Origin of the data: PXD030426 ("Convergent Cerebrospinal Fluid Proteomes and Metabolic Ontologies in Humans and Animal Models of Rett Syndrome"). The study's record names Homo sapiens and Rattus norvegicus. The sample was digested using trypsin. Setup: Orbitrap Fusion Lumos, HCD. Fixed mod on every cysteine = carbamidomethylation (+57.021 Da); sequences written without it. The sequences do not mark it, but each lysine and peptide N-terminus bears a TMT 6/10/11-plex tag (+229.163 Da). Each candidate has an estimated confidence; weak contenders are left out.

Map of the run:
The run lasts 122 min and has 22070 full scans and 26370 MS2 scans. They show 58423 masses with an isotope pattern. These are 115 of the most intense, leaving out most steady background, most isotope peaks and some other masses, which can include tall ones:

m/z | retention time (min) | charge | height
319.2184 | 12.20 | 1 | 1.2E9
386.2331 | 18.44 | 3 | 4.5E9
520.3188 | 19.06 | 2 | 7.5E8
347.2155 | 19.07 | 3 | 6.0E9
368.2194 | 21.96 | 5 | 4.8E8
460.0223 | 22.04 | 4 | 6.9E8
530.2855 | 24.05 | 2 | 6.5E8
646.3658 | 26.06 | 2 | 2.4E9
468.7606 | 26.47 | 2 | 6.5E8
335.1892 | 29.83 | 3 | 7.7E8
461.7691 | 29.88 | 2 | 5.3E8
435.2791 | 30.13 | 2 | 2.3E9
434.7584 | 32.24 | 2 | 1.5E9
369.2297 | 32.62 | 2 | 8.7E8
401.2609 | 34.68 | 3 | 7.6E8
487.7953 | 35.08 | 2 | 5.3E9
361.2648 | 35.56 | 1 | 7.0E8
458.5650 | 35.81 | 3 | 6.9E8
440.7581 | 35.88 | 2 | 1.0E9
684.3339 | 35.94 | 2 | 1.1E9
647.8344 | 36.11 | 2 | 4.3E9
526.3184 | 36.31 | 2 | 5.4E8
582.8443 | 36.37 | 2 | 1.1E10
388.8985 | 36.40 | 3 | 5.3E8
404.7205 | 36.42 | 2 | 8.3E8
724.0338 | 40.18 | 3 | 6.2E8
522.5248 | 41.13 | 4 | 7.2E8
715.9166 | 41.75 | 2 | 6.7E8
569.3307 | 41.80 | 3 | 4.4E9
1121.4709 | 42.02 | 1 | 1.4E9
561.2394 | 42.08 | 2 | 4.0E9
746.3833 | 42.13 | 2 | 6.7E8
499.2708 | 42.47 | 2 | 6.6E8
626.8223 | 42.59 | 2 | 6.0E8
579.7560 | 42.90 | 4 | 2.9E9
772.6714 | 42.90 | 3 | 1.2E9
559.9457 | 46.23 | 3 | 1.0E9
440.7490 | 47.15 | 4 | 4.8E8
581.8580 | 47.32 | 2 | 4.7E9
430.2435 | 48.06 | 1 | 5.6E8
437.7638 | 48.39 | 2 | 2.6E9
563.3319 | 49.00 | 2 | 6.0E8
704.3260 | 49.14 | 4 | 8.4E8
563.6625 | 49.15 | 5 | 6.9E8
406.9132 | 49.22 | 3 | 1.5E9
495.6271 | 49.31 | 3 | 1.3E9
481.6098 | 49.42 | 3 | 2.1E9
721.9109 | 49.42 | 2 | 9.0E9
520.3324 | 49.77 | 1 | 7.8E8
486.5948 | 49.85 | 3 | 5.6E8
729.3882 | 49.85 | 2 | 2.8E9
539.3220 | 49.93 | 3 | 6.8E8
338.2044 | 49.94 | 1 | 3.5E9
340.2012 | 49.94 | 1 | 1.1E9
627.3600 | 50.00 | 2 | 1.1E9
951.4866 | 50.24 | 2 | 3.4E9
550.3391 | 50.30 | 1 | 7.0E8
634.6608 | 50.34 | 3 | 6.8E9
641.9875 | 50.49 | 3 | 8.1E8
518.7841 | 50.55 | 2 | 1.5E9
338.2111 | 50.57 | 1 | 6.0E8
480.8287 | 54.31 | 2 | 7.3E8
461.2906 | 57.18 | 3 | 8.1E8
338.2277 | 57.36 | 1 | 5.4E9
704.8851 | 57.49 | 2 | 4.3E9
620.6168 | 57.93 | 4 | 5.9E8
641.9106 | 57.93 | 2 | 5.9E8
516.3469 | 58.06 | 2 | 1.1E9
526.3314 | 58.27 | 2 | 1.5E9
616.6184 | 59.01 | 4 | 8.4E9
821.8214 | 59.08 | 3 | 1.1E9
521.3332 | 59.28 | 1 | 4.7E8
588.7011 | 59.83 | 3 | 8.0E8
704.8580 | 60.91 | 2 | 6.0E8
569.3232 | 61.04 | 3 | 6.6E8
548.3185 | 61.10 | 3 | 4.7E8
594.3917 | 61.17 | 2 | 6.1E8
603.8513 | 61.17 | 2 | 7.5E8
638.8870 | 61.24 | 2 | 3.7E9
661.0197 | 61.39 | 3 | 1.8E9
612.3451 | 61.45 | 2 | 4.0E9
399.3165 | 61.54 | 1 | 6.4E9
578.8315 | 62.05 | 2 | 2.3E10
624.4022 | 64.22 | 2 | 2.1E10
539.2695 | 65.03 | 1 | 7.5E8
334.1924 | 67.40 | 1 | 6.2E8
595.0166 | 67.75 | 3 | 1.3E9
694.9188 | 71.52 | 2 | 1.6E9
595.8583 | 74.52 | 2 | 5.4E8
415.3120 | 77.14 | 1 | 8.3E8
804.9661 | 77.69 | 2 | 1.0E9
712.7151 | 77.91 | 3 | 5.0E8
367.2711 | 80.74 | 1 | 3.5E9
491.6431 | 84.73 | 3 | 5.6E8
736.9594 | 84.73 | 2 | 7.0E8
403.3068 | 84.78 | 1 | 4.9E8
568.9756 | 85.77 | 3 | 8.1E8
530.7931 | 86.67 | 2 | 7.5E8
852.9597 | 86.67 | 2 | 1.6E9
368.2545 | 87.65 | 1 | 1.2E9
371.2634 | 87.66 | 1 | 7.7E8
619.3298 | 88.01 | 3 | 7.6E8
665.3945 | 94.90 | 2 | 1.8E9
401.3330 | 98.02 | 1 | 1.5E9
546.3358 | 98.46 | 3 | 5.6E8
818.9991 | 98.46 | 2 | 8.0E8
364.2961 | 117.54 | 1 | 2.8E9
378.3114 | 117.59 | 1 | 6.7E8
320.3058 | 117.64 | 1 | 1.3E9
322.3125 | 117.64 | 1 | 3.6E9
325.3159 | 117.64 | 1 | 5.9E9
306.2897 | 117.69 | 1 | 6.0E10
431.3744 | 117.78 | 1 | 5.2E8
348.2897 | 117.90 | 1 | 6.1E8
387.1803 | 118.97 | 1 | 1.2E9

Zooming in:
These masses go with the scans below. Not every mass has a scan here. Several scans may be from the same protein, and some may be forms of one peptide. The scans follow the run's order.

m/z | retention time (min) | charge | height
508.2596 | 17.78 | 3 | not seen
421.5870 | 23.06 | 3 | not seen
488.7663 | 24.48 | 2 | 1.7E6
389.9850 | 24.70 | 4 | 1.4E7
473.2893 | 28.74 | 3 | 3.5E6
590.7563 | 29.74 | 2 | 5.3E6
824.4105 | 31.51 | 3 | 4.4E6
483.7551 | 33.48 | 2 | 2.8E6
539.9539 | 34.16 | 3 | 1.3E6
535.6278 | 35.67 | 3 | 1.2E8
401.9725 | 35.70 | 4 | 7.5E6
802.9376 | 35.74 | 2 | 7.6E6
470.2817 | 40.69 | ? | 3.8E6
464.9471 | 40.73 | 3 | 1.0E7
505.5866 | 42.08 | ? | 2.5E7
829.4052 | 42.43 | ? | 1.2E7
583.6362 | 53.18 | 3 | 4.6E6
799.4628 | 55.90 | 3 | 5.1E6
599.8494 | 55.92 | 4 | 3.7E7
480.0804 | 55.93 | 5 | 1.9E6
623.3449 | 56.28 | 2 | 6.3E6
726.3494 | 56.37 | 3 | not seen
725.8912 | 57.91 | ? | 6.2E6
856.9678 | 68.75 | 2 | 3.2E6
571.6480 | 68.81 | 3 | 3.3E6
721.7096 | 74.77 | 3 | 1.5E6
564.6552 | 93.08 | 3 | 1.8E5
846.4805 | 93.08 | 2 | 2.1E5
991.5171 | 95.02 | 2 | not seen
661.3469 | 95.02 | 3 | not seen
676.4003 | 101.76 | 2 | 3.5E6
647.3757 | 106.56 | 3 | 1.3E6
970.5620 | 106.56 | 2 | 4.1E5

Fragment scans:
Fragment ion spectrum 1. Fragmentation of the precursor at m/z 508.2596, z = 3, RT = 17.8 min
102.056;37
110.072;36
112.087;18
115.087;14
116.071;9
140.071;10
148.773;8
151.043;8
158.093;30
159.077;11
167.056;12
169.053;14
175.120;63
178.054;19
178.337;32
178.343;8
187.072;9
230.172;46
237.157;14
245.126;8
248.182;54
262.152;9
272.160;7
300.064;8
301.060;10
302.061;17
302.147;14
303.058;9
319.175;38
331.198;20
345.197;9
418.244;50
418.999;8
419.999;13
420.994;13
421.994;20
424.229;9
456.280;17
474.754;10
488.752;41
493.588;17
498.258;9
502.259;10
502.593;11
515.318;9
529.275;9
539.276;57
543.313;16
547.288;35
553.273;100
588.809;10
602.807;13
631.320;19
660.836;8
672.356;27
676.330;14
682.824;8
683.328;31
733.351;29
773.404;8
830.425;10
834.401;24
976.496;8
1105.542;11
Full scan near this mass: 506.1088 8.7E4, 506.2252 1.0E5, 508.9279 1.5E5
Fragment annotation: 553.273: b8^2+; 175.120: y1; 418.244: y4; 230.172: whole tag; 488.752: b7^2+; 319.175: y3; 102.056: imm. E; 547.288: y5; 158.093: y1-NH3; 733.351: y7; 672.356: b4-NH3; 834.401: y8; 631.320: b10^2+; 112.087: imm. R-NH3; 456.280: b2-NH3; 543.313: b3-NH3; 676.330: y6; 237.157: b2^2+; 302.147: y3-NH3; 602.807: b9^2+; 159.077: internal TG; 1105.542: b8; 502.593: precursor-NH3^3+; 830.425: b6-NH3; 502.259: precursor-H2O^3+; 529.275: y5-H2O; 345.197: b4^2+; 424.229: b6^2+; 187.072: internal GE; 262.152: y2; 773.404: b5-NH3; 245.126: y2-NH3; 976.496: b7; 272.160: b3-NH3^2+
Leading candidate: SRSETGEEVGSR
Probability: 0.99
Other possibilities: none close
From: Zona pellucida sperm-binding protein 2 (ZP2, Q05996, Homo sapiens)

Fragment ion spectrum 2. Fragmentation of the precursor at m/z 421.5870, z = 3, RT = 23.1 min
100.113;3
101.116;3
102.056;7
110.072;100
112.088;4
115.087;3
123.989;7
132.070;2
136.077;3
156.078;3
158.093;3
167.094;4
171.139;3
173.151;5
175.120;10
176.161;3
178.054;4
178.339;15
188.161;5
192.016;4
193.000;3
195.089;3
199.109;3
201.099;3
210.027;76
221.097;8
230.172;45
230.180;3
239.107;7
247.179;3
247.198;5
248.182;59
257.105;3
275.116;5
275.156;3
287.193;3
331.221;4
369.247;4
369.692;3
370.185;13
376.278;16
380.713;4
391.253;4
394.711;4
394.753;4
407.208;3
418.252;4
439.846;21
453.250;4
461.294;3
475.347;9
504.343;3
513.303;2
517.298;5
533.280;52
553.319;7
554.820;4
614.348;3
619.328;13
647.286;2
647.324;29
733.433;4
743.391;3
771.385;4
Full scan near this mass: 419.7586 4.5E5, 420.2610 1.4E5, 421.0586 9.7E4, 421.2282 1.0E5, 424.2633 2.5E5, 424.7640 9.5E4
Fragment annotation: 230.172: whole tag; 376.278: y1; 475.347: y2; 102.056: imm. E; 394.711: b5^2+; 771.385: b5-NH3; 112.088: imm. R-NH3; 733.433: y4; 287.193: b1; 513.303: b3-NH3
Leading candidate: GSREEVK
Probability: 0.60
Other possibilities: none close
From: VPS10 domain-containing receptor SorCS3 (SORCS3, Q9UPU3, Homo sapiens), if the peptide is right

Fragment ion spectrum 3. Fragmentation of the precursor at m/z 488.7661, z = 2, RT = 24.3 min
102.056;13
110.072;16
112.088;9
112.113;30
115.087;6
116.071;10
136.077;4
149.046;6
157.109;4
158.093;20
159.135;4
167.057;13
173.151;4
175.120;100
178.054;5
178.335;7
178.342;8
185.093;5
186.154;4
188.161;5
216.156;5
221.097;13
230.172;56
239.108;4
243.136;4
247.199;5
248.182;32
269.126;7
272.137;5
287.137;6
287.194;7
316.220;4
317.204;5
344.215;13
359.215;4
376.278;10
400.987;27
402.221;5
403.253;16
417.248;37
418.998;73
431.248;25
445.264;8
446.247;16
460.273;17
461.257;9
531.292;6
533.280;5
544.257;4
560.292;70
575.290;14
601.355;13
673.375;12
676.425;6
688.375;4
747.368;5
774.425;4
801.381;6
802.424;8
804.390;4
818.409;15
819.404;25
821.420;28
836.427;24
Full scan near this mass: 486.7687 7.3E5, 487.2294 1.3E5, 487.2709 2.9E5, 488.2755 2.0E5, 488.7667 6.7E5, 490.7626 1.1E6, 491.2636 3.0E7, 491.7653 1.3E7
Fragment annotation: 175.120: y1; 560.292: b4; 230.172: whole tag; 417.248: y3; 158.093: y1-NH3; 102.056: imm. E; 673.375: b5; 112.088: imm. R-NH3; 802.424: b6; 445.264: b3; 287.137: y2-NH3; 317.204: b1; 774.425: a6; 157.109: y1-H2O
Leading candidate: SGADLER
Probability: 0.45
Other possibilities: none close
From: T-box transcription factor TBX18 (TBX18, O95935, Homo sapiens), if the peptide is right

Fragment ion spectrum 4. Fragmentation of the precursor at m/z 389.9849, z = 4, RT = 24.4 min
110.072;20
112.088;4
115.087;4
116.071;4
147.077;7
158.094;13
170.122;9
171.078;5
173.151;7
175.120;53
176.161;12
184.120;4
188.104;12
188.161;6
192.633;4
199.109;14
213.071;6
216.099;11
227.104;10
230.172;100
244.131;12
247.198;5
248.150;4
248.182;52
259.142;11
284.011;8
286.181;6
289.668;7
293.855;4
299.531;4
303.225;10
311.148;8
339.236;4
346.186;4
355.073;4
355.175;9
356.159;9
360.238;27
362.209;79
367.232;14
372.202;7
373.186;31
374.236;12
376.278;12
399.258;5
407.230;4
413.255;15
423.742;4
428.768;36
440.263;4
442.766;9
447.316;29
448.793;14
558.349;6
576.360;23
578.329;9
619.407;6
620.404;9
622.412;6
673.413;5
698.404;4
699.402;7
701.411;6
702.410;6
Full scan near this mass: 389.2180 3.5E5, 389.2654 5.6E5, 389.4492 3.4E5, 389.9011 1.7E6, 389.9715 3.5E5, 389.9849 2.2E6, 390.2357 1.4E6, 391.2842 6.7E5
Fragment annotation: no assignments
Leading candidate: no peptide assigned

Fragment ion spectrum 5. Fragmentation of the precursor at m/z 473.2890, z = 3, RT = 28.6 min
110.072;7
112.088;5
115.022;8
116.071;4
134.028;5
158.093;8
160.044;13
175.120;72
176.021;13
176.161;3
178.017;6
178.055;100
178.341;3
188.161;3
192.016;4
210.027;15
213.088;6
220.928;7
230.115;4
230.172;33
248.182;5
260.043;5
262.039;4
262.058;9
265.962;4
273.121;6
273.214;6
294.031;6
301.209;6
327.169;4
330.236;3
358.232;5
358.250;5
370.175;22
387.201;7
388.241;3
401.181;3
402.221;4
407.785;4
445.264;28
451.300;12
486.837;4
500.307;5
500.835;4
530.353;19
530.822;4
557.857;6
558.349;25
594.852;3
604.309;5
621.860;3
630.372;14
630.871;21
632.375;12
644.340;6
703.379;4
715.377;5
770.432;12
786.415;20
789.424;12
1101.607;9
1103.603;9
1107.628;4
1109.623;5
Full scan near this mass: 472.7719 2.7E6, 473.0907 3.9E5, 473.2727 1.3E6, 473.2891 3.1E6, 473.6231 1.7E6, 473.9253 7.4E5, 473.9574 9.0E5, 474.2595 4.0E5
Fragment annotation: 175.120: y1; 230.172: whole tag; 451.300: b4^2+; 158.093: y1-NH3; 557.857: b6^2+; 604.309: y5; 112.088: imm. R-NH3; 358.232: b1; 358.250: b2^2+; 407.785: b3^2+; 500.835: b5^2+; 703.379: y6; 530.822: y7^2+; 401.181: y3-NH3; 330.236: a1
Leading candidate: QKVSVNER
Probability: 0.99
Other possibilities: none close
From: Haptoglobin (HP, P00738, Homo sapiens)

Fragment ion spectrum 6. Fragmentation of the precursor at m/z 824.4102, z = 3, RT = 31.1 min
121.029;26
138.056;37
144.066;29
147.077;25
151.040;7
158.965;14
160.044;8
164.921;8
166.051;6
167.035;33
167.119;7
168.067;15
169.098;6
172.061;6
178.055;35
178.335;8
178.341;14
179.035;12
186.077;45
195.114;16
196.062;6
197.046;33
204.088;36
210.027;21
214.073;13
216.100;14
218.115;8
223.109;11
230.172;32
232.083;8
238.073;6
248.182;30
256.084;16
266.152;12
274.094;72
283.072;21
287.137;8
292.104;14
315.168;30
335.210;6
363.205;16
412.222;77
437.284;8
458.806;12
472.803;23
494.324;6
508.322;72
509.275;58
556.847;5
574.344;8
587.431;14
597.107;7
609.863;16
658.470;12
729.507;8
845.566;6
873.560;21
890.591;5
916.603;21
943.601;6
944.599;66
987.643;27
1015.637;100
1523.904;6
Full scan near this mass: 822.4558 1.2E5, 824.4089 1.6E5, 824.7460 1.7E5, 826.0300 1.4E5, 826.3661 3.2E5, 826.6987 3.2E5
Fragment annotation: 1015.637: b7; 412.222: y4; 508.322: b7^2+; 274.094: oxonium NeuAc-H2O; 944.599: b6; 509.275: y5; 186.077: oxonium HexNAc-H2O; 138.056: oxonium HexNAc fragment; 204.088: oxonium HexNAc; 230.172: whole tag; 315.168: y3; 144.066: oxonium HexNAc fragment; 987.643: a7; 147.077: y1; 472.803: b6^2+; 916.603: a6; 873.560: b5; 195.114: internal PP; 363.205: internal APPP; 168.067: oxonium HexNAc-2H2O; 292.104: oxonium NeuAc; 587.431: b1; 216.100: internal AGS; 658.470: b2; 266.152: internal APP; 218.115: y2; 729.507: b3; 437.284: b5^2+; 287.137: internal AAGS; 167.119: internal PP-CO; 845.566: a5; 169.098: internal AP; 1523.904: Y0; 556.847: b8^2+
Leading candidate: KAAGS[Glycan:O-HexNAc1Hex1NeuAc2]AAPPPAQ
Probability: 0.90
Other possibilities: none close
From: Neuron-specific vesicular protein calcyon (CALY, Q9NYX4, Homo sapiens)

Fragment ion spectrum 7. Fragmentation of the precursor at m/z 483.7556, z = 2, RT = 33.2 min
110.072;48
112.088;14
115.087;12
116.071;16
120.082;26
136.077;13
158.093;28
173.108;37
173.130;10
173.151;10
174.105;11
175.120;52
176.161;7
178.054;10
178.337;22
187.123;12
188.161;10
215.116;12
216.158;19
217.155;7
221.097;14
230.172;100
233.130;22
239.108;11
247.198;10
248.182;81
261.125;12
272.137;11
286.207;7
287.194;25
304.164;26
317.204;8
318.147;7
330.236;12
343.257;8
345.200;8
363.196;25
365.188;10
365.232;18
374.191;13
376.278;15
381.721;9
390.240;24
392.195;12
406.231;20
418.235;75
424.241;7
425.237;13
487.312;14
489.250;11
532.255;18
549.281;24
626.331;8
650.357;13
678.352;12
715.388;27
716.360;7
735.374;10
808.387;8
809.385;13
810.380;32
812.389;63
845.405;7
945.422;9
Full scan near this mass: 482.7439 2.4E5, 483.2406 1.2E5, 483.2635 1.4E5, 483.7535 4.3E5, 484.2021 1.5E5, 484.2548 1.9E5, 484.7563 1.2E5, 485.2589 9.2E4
Fragment annotation: 230.172: whole tag; 418.235: b2; 175.120: y1; 158.093: y1-NH3; 287.194: b1; 549.281: y5; 390.240: a2; 532.255: y5-NH3; 112.088: imm. R-NH3; 650.357: a4; 136.077: imm. Y; 215.116: y2-NH3; 678.352: b4; 272.137: y3-NH3; 735.374: b5; 318.147: internal PYG
Leading candidate: GMPYGGR
Probability: 0.98
Other possibilities: none close
From: Protein-glutamine gamma-glutamyltransferase K (TGM1, P22735, Homo sapiens)

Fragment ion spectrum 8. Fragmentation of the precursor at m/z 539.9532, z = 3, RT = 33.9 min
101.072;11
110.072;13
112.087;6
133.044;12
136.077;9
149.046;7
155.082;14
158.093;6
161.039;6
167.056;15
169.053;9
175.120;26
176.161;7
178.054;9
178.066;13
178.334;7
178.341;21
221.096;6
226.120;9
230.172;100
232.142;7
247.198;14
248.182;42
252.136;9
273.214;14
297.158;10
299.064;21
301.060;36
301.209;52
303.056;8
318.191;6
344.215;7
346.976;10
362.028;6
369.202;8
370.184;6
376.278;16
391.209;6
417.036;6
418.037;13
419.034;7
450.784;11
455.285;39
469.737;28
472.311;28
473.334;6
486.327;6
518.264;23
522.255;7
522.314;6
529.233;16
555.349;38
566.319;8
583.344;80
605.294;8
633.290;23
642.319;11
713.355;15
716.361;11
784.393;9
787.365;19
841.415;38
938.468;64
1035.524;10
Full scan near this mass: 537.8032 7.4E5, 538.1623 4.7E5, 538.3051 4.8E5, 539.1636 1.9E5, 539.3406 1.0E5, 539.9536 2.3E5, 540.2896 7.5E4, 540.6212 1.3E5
Fragment annotation: 230.172: whole tag; 583.344: b4; 938.468: y9; 301.209: b1; 455.285: b3; 841.415: y8; 555.349: a4; 469.737: y9^2+; 175.120: y1; 518.264: y10^2+; 529.233: y4; 713.355: y6; 155.082: internal PG; 273.214: a1; 110.072: imm. H; 133.044: imm. C(cam); 101.072: imm. Q; 642.319: y5; 1035.524: y10; 297.158: internal PGAA; 252.136: internal PPG; 226.120: internal QP; 784.393: y7; 566.319: b4-NH3; 369.202: y3; 232.142: y2; 158.093: y1-NH3; 112.087: imm. R-NH3
Leading candidate: APGQPPGAALCHGR
Probability: 0.99
Other possibilities: none close
From: Integrin beta-like protein 1 (ITGBL1, O95965, Homo sapiens)

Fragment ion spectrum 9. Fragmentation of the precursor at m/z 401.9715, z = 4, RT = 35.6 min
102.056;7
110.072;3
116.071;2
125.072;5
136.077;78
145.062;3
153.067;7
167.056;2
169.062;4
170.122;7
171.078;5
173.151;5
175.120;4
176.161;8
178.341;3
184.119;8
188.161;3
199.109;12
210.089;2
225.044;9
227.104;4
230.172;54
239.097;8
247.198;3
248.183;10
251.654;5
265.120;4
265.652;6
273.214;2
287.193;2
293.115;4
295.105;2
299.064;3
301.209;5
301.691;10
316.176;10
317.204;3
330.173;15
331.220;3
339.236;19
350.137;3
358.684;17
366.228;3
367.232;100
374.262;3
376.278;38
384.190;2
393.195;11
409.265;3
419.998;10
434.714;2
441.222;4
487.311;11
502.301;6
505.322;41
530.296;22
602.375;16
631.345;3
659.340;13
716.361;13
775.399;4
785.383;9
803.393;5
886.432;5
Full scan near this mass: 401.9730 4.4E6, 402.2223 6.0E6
Fragment annotation: 367.232: b1; 136.077: imm. Y; 230.172: whole tag; 505.322: y2; 376.278: y1; 530.296: b2; 339.236: a1; 358.684: b4^2+; 602.375: y3; 330.173: b3^2+; 659.340: b3; 716.361: b4; 199.109: internal PE-CO; 393.195: b5-H2O^2+; 487.311: y2-H2O; 301.691: y3^2+; 785.383: b5-H2O; 184.119: b1^2+; 102.056: imm. E; 502.301: a2; 265.652: b2^2+; 886.432: b6-H2O; 803.393: b5; 227.104: internal PE; 265.120: internal YE-CO; 293.115: internal YE; 775.399: a5; 145.062: internal GS; 631.345: a3; 350.137: internal YEG; 110.072: imm. H
Leading candidate: HYEGSTVPEK
Probability: 0.99
Other possibilities: none close
From: Haptoglobin (HP, P00738, Homo sapiens)

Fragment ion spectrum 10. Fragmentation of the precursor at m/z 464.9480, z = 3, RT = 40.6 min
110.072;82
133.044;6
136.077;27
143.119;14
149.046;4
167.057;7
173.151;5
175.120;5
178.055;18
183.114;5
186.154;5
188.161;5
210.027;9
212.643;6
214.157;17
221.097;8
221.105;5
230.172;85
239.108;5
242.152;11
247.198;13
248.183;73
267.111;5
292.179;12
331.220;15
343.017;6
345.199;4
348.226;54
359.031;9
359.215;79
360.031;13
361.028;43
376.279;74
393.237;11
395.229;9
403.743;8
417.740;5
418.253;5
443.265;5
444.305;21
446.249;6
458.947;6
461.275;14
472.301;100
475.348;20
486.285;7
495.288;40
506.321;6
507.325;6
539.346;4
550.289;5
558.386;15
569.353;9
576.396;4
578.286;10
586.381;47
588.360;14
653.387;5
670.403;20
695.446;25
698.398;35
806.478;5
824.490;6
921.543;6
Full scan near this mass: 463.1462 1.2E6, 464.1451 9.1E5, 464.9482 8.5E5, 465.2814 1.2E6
Fragment annotation: 472.301: b2; 230.172: whole tag; 359.215: b1; 376.279: y1; 348.226: y3^2+; 698.398: b4; 136.077: imm. Y; 695.446: y3; 444.305: a2; 670.403: a4; 331.220: a1; 461.275: y5^2+; 569.353: b3; 403.743: y4-H2O^2+; 458.947: precursor-H2O^3+; 824.490: y4; 921.543: y5; 806.478: y4-H2O
Leading candidate: EIPEYRK
Probability: 0.98
Other possibilities: none close
From: Plexin-D1 (PLXND1, Q9Y4D7, Homo sapiens)

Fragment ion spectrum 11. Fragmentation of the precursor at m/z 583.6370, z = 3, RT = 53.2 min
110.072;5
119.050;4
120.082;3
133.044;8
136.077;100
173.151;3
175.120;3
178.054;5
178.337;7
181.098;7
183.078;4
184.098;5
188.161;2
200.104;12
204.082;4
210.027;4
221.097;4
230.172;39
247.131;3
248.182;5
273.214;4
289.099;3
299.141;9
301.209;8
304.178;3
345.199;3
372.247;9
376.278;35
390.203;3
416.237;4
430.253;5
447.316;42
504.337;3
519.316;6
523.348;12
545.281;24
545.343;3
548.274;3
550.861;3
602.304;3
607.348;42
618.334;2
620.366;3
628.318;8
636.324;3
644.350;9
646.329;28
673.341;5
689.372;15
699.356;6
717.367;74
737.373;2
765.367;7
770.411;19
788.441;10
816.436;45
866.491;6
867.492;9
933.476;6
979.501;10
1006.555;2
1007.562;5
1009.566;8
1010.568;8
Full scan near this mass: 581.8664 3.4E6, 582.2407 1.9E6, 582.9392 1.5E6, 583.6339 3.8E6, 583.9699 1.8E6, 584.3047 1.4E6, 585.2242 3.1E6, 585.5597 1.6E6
Fragment annotation: 136.077: imm. Y; 717.367: b5; 816.436: b6; 447.316: y2; 607.348: y3; 230.172: whole tag; 376.278: y1; 646.329: b4; 545.281: b3; 770.411: y4; 689.372: a5; 979.501: b7; 788.441: a6; 301.209: b1; 133.044: imm. C(cam); 628.318: b4-H2O; 933.476: y5; 699.356: b5-H2O; 430.253: b2; 273.214: a1; 304.178: y3^2+; 618.334: a4
Leading candidate: AEDTAVYYCAK
Probability: 0.99
Other possibilities: none close
From: Immunoglobulin heavy variable 3-23 (IGHV3-23, P01764, Homo sapiens) (or a close relative)

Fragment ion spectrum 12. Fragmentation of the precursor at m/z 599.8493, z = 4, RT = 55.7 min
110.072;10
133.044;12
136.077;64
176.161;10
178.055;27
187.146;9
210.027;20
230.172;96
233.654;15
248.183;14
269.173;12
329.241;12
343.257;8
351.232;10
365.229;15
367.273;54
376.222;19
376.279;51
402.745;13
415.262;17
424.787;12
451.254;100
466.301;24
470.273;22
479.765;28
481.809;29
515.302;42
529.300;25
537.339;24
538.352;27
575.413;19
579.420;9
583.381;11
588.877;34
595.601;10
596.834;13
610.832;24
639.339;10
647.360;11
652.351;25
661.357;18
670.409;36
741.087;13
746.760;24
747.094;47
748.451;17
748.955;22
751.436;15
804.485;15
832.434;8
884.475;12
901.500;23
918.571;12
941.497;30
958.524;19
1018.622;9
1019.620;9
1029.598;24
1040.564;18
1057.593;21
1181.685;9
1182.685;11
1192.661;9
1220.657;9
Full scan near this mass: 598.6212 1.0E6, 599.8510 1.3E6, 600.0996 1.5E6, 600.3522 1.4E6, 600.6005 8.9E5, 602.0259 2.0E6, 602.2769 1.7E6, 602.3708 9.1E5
Fragment annotation: 451.254: b6^2+; 230.172: whole tag; 136.077: imm. Y; 367.273: y2^2+; 376.279: y1; 670.409: y7^2+; 588.877: y6^2+; 941.497: b7-NH3; 481.809: y4^2+; 479.765: b7^2+; 538.352: y5^2+; 529.300: b8^2+; 652.351: b10-H2O^2+; 610.832: b9^2+; 1029.598: a8; 901.500: b6; 748.955: y9^2+ M+1; 1057.593: b8; 958.524: b7; 661.357: b10^2+; 1040.564: b8-NH3; 748.451: y9^2+; 365.229: b4^2+; 424.787: y3^2+; 884.475: b6-NH3; 583.381: b3-NH3; 595.601: precursor-NH3^4+; 1220.657: b9; 1192.661: a9; 343.257: b1; 832.434: b13^2+
Leading candidate: LRTEGDGVYTLNDKK
Probability: 0.99
Other possibilities: none close
From: Haptoglobin (HP, P00738, Homo sapiens) (or a close relative)

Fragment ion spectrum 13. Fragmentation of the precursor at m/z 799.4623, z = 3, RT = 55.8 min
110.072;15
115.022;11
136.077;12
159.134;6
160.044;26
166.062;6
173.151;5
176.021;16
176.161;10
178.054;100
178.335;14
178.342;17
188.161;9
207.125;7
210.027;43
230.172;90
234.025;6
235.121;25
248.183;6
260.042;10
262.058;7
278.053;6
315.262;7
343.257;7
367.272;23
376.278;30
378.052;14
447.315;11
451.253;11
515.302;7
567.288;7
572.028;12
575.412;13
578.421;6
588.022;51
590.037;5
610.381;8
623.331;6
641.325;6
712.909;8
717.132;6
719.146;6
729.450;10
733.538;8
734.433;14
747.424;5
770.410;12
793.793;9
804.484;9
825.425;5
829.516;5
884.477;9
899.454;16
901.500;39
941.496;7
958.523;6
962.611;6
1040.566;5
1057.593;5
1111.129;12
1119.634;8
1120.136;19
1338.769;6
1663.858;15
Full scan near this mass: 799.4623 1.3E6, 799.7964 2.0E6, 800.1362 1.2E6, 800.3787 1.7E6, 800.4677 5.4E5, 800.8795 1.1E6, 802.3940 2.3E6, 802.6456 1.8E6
Same neutral mass as scan 12, at another charge and at about the same time. Shared peaks include that scan's b1, b6, b6^2+, b7, b8, y1 and y2^2+.
Fragment annotation: 230.172: whole tag; 901.500: b6; 376.278: y1; 367.272: y2^2+; 1663.858: b13; 136.077: imm. Y; 451.253: b6^2+; 729.450: b4; 793.793: precursor-NH3^3+; 884.477: b6-NH3; 733.538: y2; 941.496: b7-NH3; 315.262: a1; 343.257: b1; 958.523: b7; 962.611: y4; 1040.566: b8-NH3; 1057.593: b8
Leading candidate: LRTEGDGVYTLNDKK
Probability: 0.99
Other possibilities: none close
From: Haptoglobin (HP, P00738, Homo sapiens) (or a close relative)

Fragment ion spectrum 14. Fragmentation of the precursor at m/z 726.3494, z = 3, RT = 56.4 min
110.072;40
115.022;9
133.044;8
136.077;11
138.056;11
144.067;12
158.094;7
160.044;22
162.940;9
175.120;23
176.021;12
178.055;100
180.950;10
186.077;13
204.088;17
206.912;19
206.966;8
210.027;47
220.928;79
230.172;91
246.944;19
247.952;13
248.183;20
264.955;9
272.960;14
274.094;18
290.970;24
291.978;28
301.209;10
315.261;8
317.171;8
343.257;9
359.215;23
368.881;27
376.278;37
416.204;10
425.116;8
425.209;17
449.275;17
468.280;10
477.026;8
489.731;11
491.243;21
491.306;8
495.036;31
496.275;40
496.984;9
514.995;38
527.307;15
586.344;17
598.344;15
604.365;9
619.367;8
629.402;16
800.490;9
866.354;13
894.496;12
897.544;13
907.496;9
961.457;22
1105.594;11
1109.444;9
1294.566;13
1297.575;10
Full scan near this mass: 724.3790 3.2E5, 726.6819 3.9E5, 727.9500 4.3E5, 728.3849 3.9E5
Fragment annotation: 230.172: whole tag; 496.275: b2; 110.072: imm. H; 359.215: b1; 175.120: y1; 425.209: b5^2+; 629.402: y5; 136.077: imm. Y; 489.731: b6^2+; 416.204: b5-H2O^2+; 468.280: a2; 907.496: y7; 317.171: b3^2+; 158.094: y1-NH3
Leading candidate: EHHTDEYEYDELIVR
Probability: 0.99
Other possibilities: none close
From: Protein-glutamine gamma-glutamyltransferase K (TGM1, P22735, Homo sapiens)

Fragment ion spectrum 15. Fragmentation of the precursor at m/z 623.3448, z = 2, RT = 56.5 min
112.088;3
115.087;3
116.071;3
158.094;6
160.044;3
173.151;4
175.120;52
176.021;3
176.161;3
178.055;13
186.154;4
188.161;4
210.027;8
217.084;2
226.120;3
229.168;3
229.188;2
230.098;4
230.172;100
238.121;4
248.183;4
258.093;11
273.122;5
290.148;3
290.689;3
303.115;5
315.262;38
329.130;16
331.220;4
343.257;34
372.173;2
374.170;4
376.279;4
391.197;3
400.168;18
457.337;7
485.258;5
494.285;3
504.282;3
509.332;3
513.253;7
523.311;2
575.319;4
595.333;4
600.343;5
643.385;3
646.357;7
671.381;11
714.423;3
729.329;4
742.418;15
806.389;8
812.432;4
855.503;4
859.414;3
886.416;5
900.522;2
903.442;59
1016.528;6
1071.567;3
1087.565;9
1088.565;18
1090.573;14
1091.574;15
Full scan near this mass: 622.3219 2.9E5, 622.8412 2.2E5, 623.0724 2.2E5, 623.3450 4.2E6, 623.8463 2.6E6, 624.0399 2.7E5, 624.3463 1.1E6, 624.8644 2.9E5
Fragment annotation: 230.172: whole tag; 903.442: y8; 175.120: y1; 315.262: a1; 343.257: b1; 400.168: internal PCAA; 329.130: internal PCA; 742.418: b5; 258.093: internal PC; 671.381: b4; 806.389: y7; 646.357: y6; 513.253: internal PCAAL; 158.094: y1-NH3; 600.343: b3; 273.122: y2-NH3; 886.416: y8-NH3; 303.115: internal CAA; 374.170: y3-NH3; 230.098: internal PC-CO; 575.319: y5; 855.503: b6; 290.148: y2; 391.197: y3; 714.423: a5; 643.385: a4; 112.088: imm. R-NH3; 504.282: y4; 217.084: internal TD
Leading candidate: LPCAALTDR
Probability: 0.99
Other possibilities: none close
From: Tumor necrosis factor receptor superfamily member 21 (TNFRSF21, O75509, Homo sapiens)

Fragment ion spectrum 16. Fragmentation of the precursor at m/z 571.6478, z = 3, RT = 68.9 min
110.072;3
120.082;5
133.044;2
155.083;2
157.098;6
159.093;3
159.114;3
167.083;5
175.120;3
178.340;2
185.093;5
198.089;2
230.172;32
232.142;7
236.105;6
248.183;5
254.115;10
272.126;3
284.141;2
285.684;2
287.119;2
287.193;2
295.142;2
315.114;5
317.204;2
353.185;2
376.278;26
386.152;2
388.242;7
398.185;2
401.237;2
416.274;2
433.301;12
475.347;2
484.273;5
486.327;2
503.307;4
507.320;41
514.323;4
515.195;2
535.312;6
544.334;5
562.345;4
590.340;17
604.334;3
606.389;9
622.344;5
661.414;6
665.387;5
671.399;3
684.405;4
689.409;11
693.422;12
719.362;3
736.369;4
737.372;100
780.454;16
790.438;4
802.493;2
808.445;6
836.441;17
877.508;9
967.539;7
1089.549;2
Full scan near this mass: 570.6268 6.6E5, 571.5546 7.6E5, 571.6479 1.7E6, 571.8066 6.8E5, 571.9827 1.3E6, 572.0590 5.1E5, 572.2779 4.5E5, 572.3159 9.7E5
Fragment annotation: 737.372: b5; 507.320: y2; 230.172: whole tag; 376.278: y1; 836.441: b6; 780.454: y5; 693.422: y4; 254.115: internal PSS-H2O; 606.389: y3; 877.508: y6; 388.242: b2; 157.098: internal PS-CO; 535.312: b3; 808.445: a6; 185.093: internal PS; 622.344: b4; 120.082: imm. F; 167.083: internal PS-H2O; 719.362: b5-H2O; 272.126: internal PSS; 604.334: b4-H2O; 1089.549: b9-H2O; 287.193: b1
Leading candidate: GTFSDVPSSVMK
Probability: 0.99
Other possibilities: none close
From: Tumor necrosis factor receptor superfamily member 21 (TNFRSF21, O75509, Homo sapiens)

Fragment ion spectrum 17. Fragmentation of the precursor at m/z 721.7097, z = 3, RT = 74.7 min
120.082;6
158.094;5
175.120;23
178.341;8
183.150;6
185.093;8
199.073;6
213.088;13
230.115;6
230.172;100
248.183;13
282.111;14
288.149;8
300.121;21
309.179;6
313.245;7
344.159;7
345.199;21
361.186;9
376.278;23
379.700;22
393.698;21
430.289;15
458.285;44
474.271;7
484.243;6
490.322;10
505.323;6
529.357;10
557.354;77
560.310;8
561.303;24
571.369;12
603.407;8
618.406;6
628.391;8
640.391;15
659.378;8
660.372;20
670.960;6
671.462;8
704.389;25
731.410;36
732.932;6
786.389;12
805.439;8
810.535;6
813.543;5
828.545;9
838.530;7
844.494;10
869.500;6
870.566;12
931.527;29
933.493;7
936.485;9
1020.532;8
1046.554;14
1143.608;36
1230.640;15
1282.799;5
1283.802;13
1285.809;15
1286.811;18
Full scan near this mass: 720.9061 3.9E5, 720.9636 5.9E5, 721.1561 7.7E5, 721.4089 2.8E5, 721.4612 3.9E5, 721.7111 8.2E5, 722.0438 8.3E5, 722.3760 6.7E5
Fragment annotation: 230.172: whole tag; 557.354: b3; 458.285: b2; 731.410: y7; 1143.608: y11; 931.527: y9; 704.389: b4; 561.303: y5; 175.120: y1; 345.199: b1; 300.121: internal SPD; 660.372: y6; 1230.640: y12; 640.391: b4-CH4SO; 430.289: a2; 282.111: internal SPD-H2O; 1046.554: y10; 213.088: internal PD; 844.494: y8; 529.357: a3; 361.186: y3; 805.439: b5; 1020.532: b7; 185.093: internal SP; 933.493: b6; 344.159: y3-NH3; 474.271: y4; 869.500: b6-CH4SO; 230.115: internal TQ; 484.243: internal PDSLA; 158.094: y1-NH3
Leading candidate: DIVM[Oxidation]TQSPDSLAVSLGER
Probability: 0.99
Other possibilities: none close
From: Immunoglobulin kappa variable 4-1 (IGKV4-1, P06312, Homo sapiens)

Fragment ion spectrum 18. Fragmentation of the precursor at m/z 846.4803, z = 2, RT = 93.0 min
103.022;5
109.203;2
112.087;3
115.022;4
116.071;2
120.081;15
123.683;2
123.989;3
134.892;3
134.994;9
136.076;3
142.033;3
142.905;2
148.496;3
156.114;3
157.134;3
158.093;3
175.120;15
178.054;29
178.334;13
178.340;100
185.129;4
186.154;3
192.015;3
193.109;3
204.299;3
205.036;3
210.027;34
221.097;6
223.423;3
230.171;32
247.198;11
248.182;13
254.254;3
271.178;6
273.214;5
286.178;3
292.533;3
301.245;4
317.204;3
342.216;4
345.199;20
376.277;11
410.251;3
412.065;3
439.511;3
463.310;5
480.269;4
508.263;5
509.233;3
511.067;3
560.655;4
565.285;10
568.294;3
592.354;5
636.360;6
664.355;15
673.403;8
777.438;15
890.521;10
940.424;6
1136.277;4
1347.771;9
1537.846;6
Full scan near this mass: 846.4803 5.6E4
Fragment annotation: 230.171: whole tag; 345.199: b1; 777.438: b5; 175.120: y1; 664.355: b4; 565.285: b3; 890.521: b6; 1347.771: y13; 673.403: y7; 271.178: y2-NH3; 636.360: a4; 508.263: b2; 480.269: a2; 342.216: y3-NH3; 317.204: a1; 112.087: imm. R-NH3; 136.076: imm. Y; 158.093: y1-NH3
Leading candidate: DYGVLLEGSGLALR
Probability: 0.95
Other possibilities: none close
From: Thioredoxin-dependent peroxide reductase, mitochondrial (PRDX3, P30048, Homo sapiens)

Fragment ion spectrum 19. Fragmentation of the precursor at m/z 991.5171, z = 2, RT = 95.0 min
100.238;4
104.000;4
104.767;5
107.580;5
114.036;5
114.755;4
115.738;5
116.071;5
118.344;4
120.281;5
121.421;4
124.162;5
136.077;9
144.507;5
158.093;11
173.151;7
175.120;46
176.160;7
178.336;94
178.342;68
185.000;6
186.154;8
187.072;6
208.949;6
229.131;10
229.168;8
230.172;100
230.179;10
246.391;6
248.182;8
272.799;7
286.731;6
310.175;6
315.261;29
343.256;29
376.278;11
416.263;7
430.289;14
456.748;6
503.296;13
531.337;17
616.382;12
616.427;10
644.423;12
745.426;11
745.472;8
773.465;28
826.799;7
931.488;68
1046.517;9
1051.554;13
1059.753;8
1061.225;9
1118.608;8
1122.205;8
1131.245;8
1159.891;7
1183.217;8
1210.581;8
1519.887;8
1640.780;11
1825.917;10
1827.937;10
Fragment annotation: 230.172: whole tag; 931.488: y9; 175.120: y1; 343.256: b1; 315.261: a1; 773.465: b5; 531.337: b3; 430.289: b2; 503.296: y5; 1051.554: b7; 616.382: y6; 644.423: b4; 158.093: y1-NH3; 745.426: y7; 229.131: y2-NH3; 616.427: a4; 1046.517: y10; 136.077: imm. Y; 745.472: a5; 416.263: y4
Leading candidate: LSTLEYDGEEISGLAR
Probability: 0.99
Other possibilities: none close
From: Semaphorin-6D (SEMA6D, Q8NFY4, Homo sapiens)

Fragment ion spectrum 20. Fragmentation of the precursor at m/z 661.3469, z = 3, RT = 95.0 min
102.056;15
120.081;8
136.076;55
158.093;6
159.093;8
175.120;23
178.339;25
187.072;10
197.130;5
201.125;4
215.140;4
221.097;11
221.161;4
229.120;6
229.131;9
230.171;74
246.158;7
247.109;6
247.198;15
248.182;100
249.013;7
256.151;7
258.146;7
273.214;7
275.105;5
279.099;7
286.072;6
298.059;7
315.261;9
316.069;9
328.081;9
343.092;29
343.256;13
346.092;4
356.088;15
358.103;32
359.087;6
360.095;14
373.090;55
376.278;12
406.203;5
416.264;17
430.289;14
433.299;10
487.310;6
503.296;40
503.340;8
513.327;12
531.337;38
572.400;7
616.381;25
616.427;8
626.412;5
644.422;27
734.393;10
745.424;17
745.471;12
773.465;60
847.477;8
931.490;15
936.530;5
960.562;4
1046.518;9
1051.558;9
The same neutral mass as scan 19, in a different charge state and at about the same time. The peaks in common include that scan's b7, y1, y4, y5, y6, y7, y9 and y10.
Fragment annotation: 230.171: whole tag; 773.465: b5; 136.076: imm. Y; 503.296: y5; 531.337: b3; 644.422: b4; 616.381: y6; 175.120: y1; 745.424: y7; 416.264: y4; 102.056: imm. E; 931.490: y9; 430.289: b2; 343.256: b1; 745.471: a5; 513.327: b3-H2O; 187.072: internal GE; 229.131: y2-NH3; 1046.518: y10; 1051.558: b7; 315.261: a1; 616.427: a4; 503.340: a3; 246.158: y2; 279.099: internal YD; 258.146: internal ISG; 158.093: y1-NH3; 197.130: internal TL-H2O; 936.530: b6; 626.412: b4-H2O; 215.140: internal TL; 201.125: internal IS
Leading candidate: LSTLEYDGEEISGLAR
Probability: 0.99
Other possibilities: none close
From: Semaphorin-6D (SEMA6D, Q8NFY4, Homo sapiens)

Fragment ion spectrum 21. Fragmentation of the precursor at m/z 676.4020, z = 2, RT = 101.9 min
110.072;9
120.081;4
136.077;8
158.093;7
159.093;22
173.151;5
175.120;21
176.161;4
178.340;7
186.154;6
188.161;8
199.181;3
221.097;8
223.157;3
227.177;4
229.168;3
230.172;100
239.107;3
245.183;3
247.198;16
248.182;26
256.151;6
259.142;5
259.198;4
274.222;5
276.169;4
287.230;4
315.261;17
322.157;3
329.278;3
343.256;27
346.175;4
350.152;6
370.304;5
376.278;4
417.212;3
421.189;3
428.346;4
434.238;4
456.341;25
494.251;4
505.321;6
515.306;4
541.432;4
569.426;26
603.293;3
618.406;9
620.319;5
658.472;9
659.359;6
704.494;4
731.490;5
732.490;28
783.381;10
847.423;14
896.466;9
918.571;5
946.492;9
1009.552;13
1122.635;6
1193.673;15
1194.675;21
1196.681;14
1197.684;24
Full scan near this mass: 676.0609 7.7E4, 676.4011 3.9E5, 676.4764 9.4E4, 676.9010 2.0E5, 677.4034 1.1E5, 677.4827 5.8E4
Fragment annotation: 230.172: whole tag; 732.490: b4; 343.256: b1; 569.426: b3; 456.341: b2; 159.093: imm. W; 175.120: y1; 315.261: a1; 1009.552: y8; 783.381: y6; 896.466: y7; 136.077: imm. Y; 158.093: y1-NH3; 620.319: y5; 259.142: y2-NH3; 918.571: b5; 276.169: y2; 704.494: a4; 434.238: y4; 346.175: y3-NH3; 428.346: a2; 541.432: a3; 603.293: y5-NH3; 421.189: internal YWA; 417.212: y4-NH3
Leading candidate: LLIYWASTR
Probability: 0.99
Other possibilities: none close
From: Immunoglobulin kappa variable 4-1 (IGKV4-1, P06312, Homo sapiens)

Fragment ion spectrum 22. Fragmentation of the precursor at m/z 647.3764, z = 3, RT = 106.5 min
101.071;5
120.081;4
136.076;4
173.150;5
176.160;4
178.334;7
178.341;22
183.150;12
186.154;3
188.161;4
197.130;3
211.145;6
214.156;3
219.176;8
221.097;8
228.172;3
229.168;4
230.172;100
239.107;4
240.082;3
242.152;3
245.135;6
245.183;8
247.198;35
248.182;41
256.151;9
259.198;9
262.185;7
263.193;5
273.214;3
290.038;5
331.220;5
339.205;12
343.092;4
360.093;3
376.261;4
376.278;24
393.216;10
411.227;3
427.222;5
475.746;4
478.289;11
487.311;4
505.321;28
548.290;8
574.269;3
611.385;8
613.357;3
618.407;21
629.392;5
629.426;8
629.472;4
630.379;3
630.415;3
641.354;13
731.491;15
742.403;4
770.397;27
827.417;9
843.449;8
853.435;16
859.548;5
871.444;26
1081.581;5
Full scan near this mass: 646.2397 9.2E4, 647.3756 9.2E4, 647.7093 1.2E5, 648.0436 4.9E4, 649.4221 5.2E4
Fragment annotation: 230.172: whole tag; 505.321: y2; 770.397: b4; 871.444: b5; 376.278: y1; 618.407: y3; 853.435: b5-H2O; 731.491: y4; 641.354: b3; 339.205: internal PLQ; 478.289: b2; 843.449: a5; 859.548: y5; 101.071: imm. Q; 331.220: b1; 1081.581: b7; 120.081: imm. F; 136.076: imm. Y; 742.403: a4; 487.311: y2-H2O; 613.357: a3
Leading candidate: TFYETPLQLLEK
Probability: 0.99
Other possibilities: none close
From: Macrophage colony-stimulating factor 1 (CSF1, P09603, Homo sapiens)

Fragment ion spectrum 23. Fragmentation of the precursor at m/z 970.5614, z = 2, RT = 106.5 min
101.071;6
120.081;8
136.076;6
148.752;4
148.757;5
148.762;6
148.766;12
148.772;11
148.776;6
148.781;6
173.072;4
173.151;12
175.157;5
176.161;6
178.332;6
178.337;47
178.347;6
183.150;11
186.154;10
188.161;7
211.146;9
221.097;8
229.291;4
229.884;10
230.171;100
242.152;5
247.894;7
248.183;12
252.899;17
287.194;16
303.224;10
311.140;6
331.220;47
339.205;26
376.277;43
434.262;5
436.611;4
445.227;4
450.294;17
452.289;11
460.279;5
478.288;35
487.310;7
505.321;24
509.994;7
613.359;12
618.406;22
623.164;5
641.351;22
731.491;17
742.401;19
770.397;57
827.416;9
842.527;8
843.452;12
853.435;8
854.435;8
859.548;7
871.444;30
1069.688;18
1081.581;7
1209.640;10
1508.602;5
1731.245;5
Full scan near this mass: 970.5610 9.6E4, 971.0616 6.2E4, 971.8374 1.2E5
The same neutral mass as scan 22, at another charge and at about the same time. The peaks in common include scan 22's b4, b5, b7, y1, y2, y3, y4 and y5.
Fragment annotation: 230.171: whole tag; 770.397: b4; 331.220: b1; 376.277: y1; 478.288: b2; 871.444: b5; 339.205: internal PLQ; 505.321: y2; 618.406: y3; 641.351: b3; 742.401: a4; 1069.688: y7; 450.294: a2; 731.491: y4; 613.359: a3; 843.452: a5; 452.289: internal PLQL; 183.150: internal PL-CO; 1209.640: b8; 303.224: a1; 211.146: internal PL; 842.527: y5-NH3; 854.435: b5-H2O M+1; 853.435: b5-H2O; 120.081: imm. F; 859.548: y5; 1081.581: b7; 487.310: y2-H2O; 136.076: imm. Y; 101.071: imm. Q; 311.140: internal FY; 460.279: b2-H2O; 242.152: internal LQ
Leading candidate: TFYETPLQLLEK
Probability: 0.99
Other possibilities: none close
From: Macrophage colony-stimulating factor 1 (CSF1, P09603, Homo sapiens)

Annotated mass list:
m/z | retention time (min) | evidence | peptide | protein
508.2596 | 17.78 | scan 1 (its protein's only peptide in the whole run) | SRSETGEEVGSR | ZP2 (rests on one peptide)
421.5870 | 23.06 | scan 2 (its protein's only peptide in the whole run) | GSREEVK (uncertain) | SORCS3, if the peptide is right (rests on one peptide)
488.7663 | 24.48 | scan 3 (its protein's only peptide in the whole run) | SGADLER (only a guess) | TBX18, if the peptide is right (rests on one peptide)
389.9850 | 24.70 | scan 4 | no label | -
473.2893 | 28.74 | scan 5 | QKVSVNER | HP
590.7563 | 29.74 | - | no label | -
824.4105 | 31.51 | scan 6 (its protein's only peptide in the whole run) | KAAGS[Glycan:O-HexNAc1Hex1NeuAc2]AAPPPAQ | CALY (rests on one peptide)
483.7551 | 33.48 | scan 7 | GMPYGGR | TGM1
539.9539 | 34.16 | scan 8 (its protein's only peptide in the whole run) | APGQPPGAALCHGR | ITGBL1 (rests on one peptide)
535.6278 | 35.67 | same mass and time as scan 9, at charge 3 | HYEGSTVPEK | HP
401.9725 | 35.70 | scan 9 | HYEGSTVPEK | HP
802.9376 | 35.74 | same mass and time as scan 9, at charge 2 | HYEGSTVPEK | HP
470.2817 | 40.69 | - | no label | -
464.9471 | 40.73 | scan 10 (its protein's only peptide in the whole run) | EIPEYRK | PLXND1 (rests on one peptide)
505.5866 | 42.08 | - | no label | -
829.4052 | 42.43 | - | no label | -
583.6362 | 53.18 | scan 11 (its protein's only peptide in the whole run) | AEDTAVYYCAK | IGHV3-23 (or a close relative) (rests on one peptide)
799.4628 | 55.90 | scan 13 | LRTEGDGVYTLNDKK | HP (or a close relative)
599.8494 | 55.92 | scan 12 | LRTEGDGVYTLNDKK | HP (or a close relative)
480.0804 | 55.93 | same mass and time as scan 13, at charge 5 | LRTEGDGVYTLNDKK | HP (or a close relative)
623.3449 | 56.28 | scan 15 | LPCAALTDR | TNFRSF21
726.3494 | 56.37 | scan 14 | EHHTDEYEYDELIVR | TGM1
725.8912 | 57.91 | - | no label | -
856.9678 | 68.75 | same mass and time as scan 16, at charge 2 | GTFSDVPSSVMK | TNFRSF21
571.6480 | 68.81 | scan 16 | GTFSDVPSSVMK | TNFRSF21
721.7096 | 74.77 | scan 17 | DIVM[Oxidation]TQSPDSLAVSLGER | IGKV4-1
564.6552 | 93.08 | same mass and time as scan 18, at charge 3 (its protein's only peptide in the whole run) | DYGVLLEGSGLALR | PRDX3 (rests on one peptide)
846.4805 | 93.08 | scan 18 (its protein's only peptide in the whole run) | DYGVLLEGSGLALR | PRDX3 (rests on one peptide)
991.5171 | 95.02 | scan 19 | LSTLEYDGEEISGLAR | SEMA6D
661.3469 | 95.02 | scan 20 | LSTLEYDGEEISGLAR | SEMA6D
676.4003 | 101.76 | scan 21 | LLIYWASTR | IGKV4-1
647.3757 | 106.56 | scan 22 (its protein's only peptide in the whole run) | TFYETPLQLLEK | CSF1 (rests on one peptide)
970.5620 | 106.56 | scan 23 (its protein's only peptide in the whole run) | TFYETPLQLLEK | CSF1 (rests on one peptide)

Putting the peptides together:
- Scans 5, 9, 12 and 13: 3 peptides of Haptoglobin (HP, P00738, Homo sapiens). These scans cover residues 58-72, 254-261 and 312-321 of its 406 residues. 1 of the peptides could also come from a close relative.
- Scans 7 and 14: 2 peptides of Protein-glutamine gamma-glutamyltransferase K (TGM1, P22735, Homo sapiens). These scans cover residues 128-142 and 309-315 of its 817 residues.
- Scans 15 and 16: 2 peptides of Tumor necrosis factor receptor superfamily member 21 (TNFRSF21, O75509, Homo sapiens). These scans cover residues 121-129 and 174-185 of its 655 residues.
- Scans 17 and 21: 2 peptides of Immunoglobulin kappa variable 4-1 (IGKV4-1, P06312, Homo sapiens). These scans cover residues 21-38 and 72-80 of its 121 residues.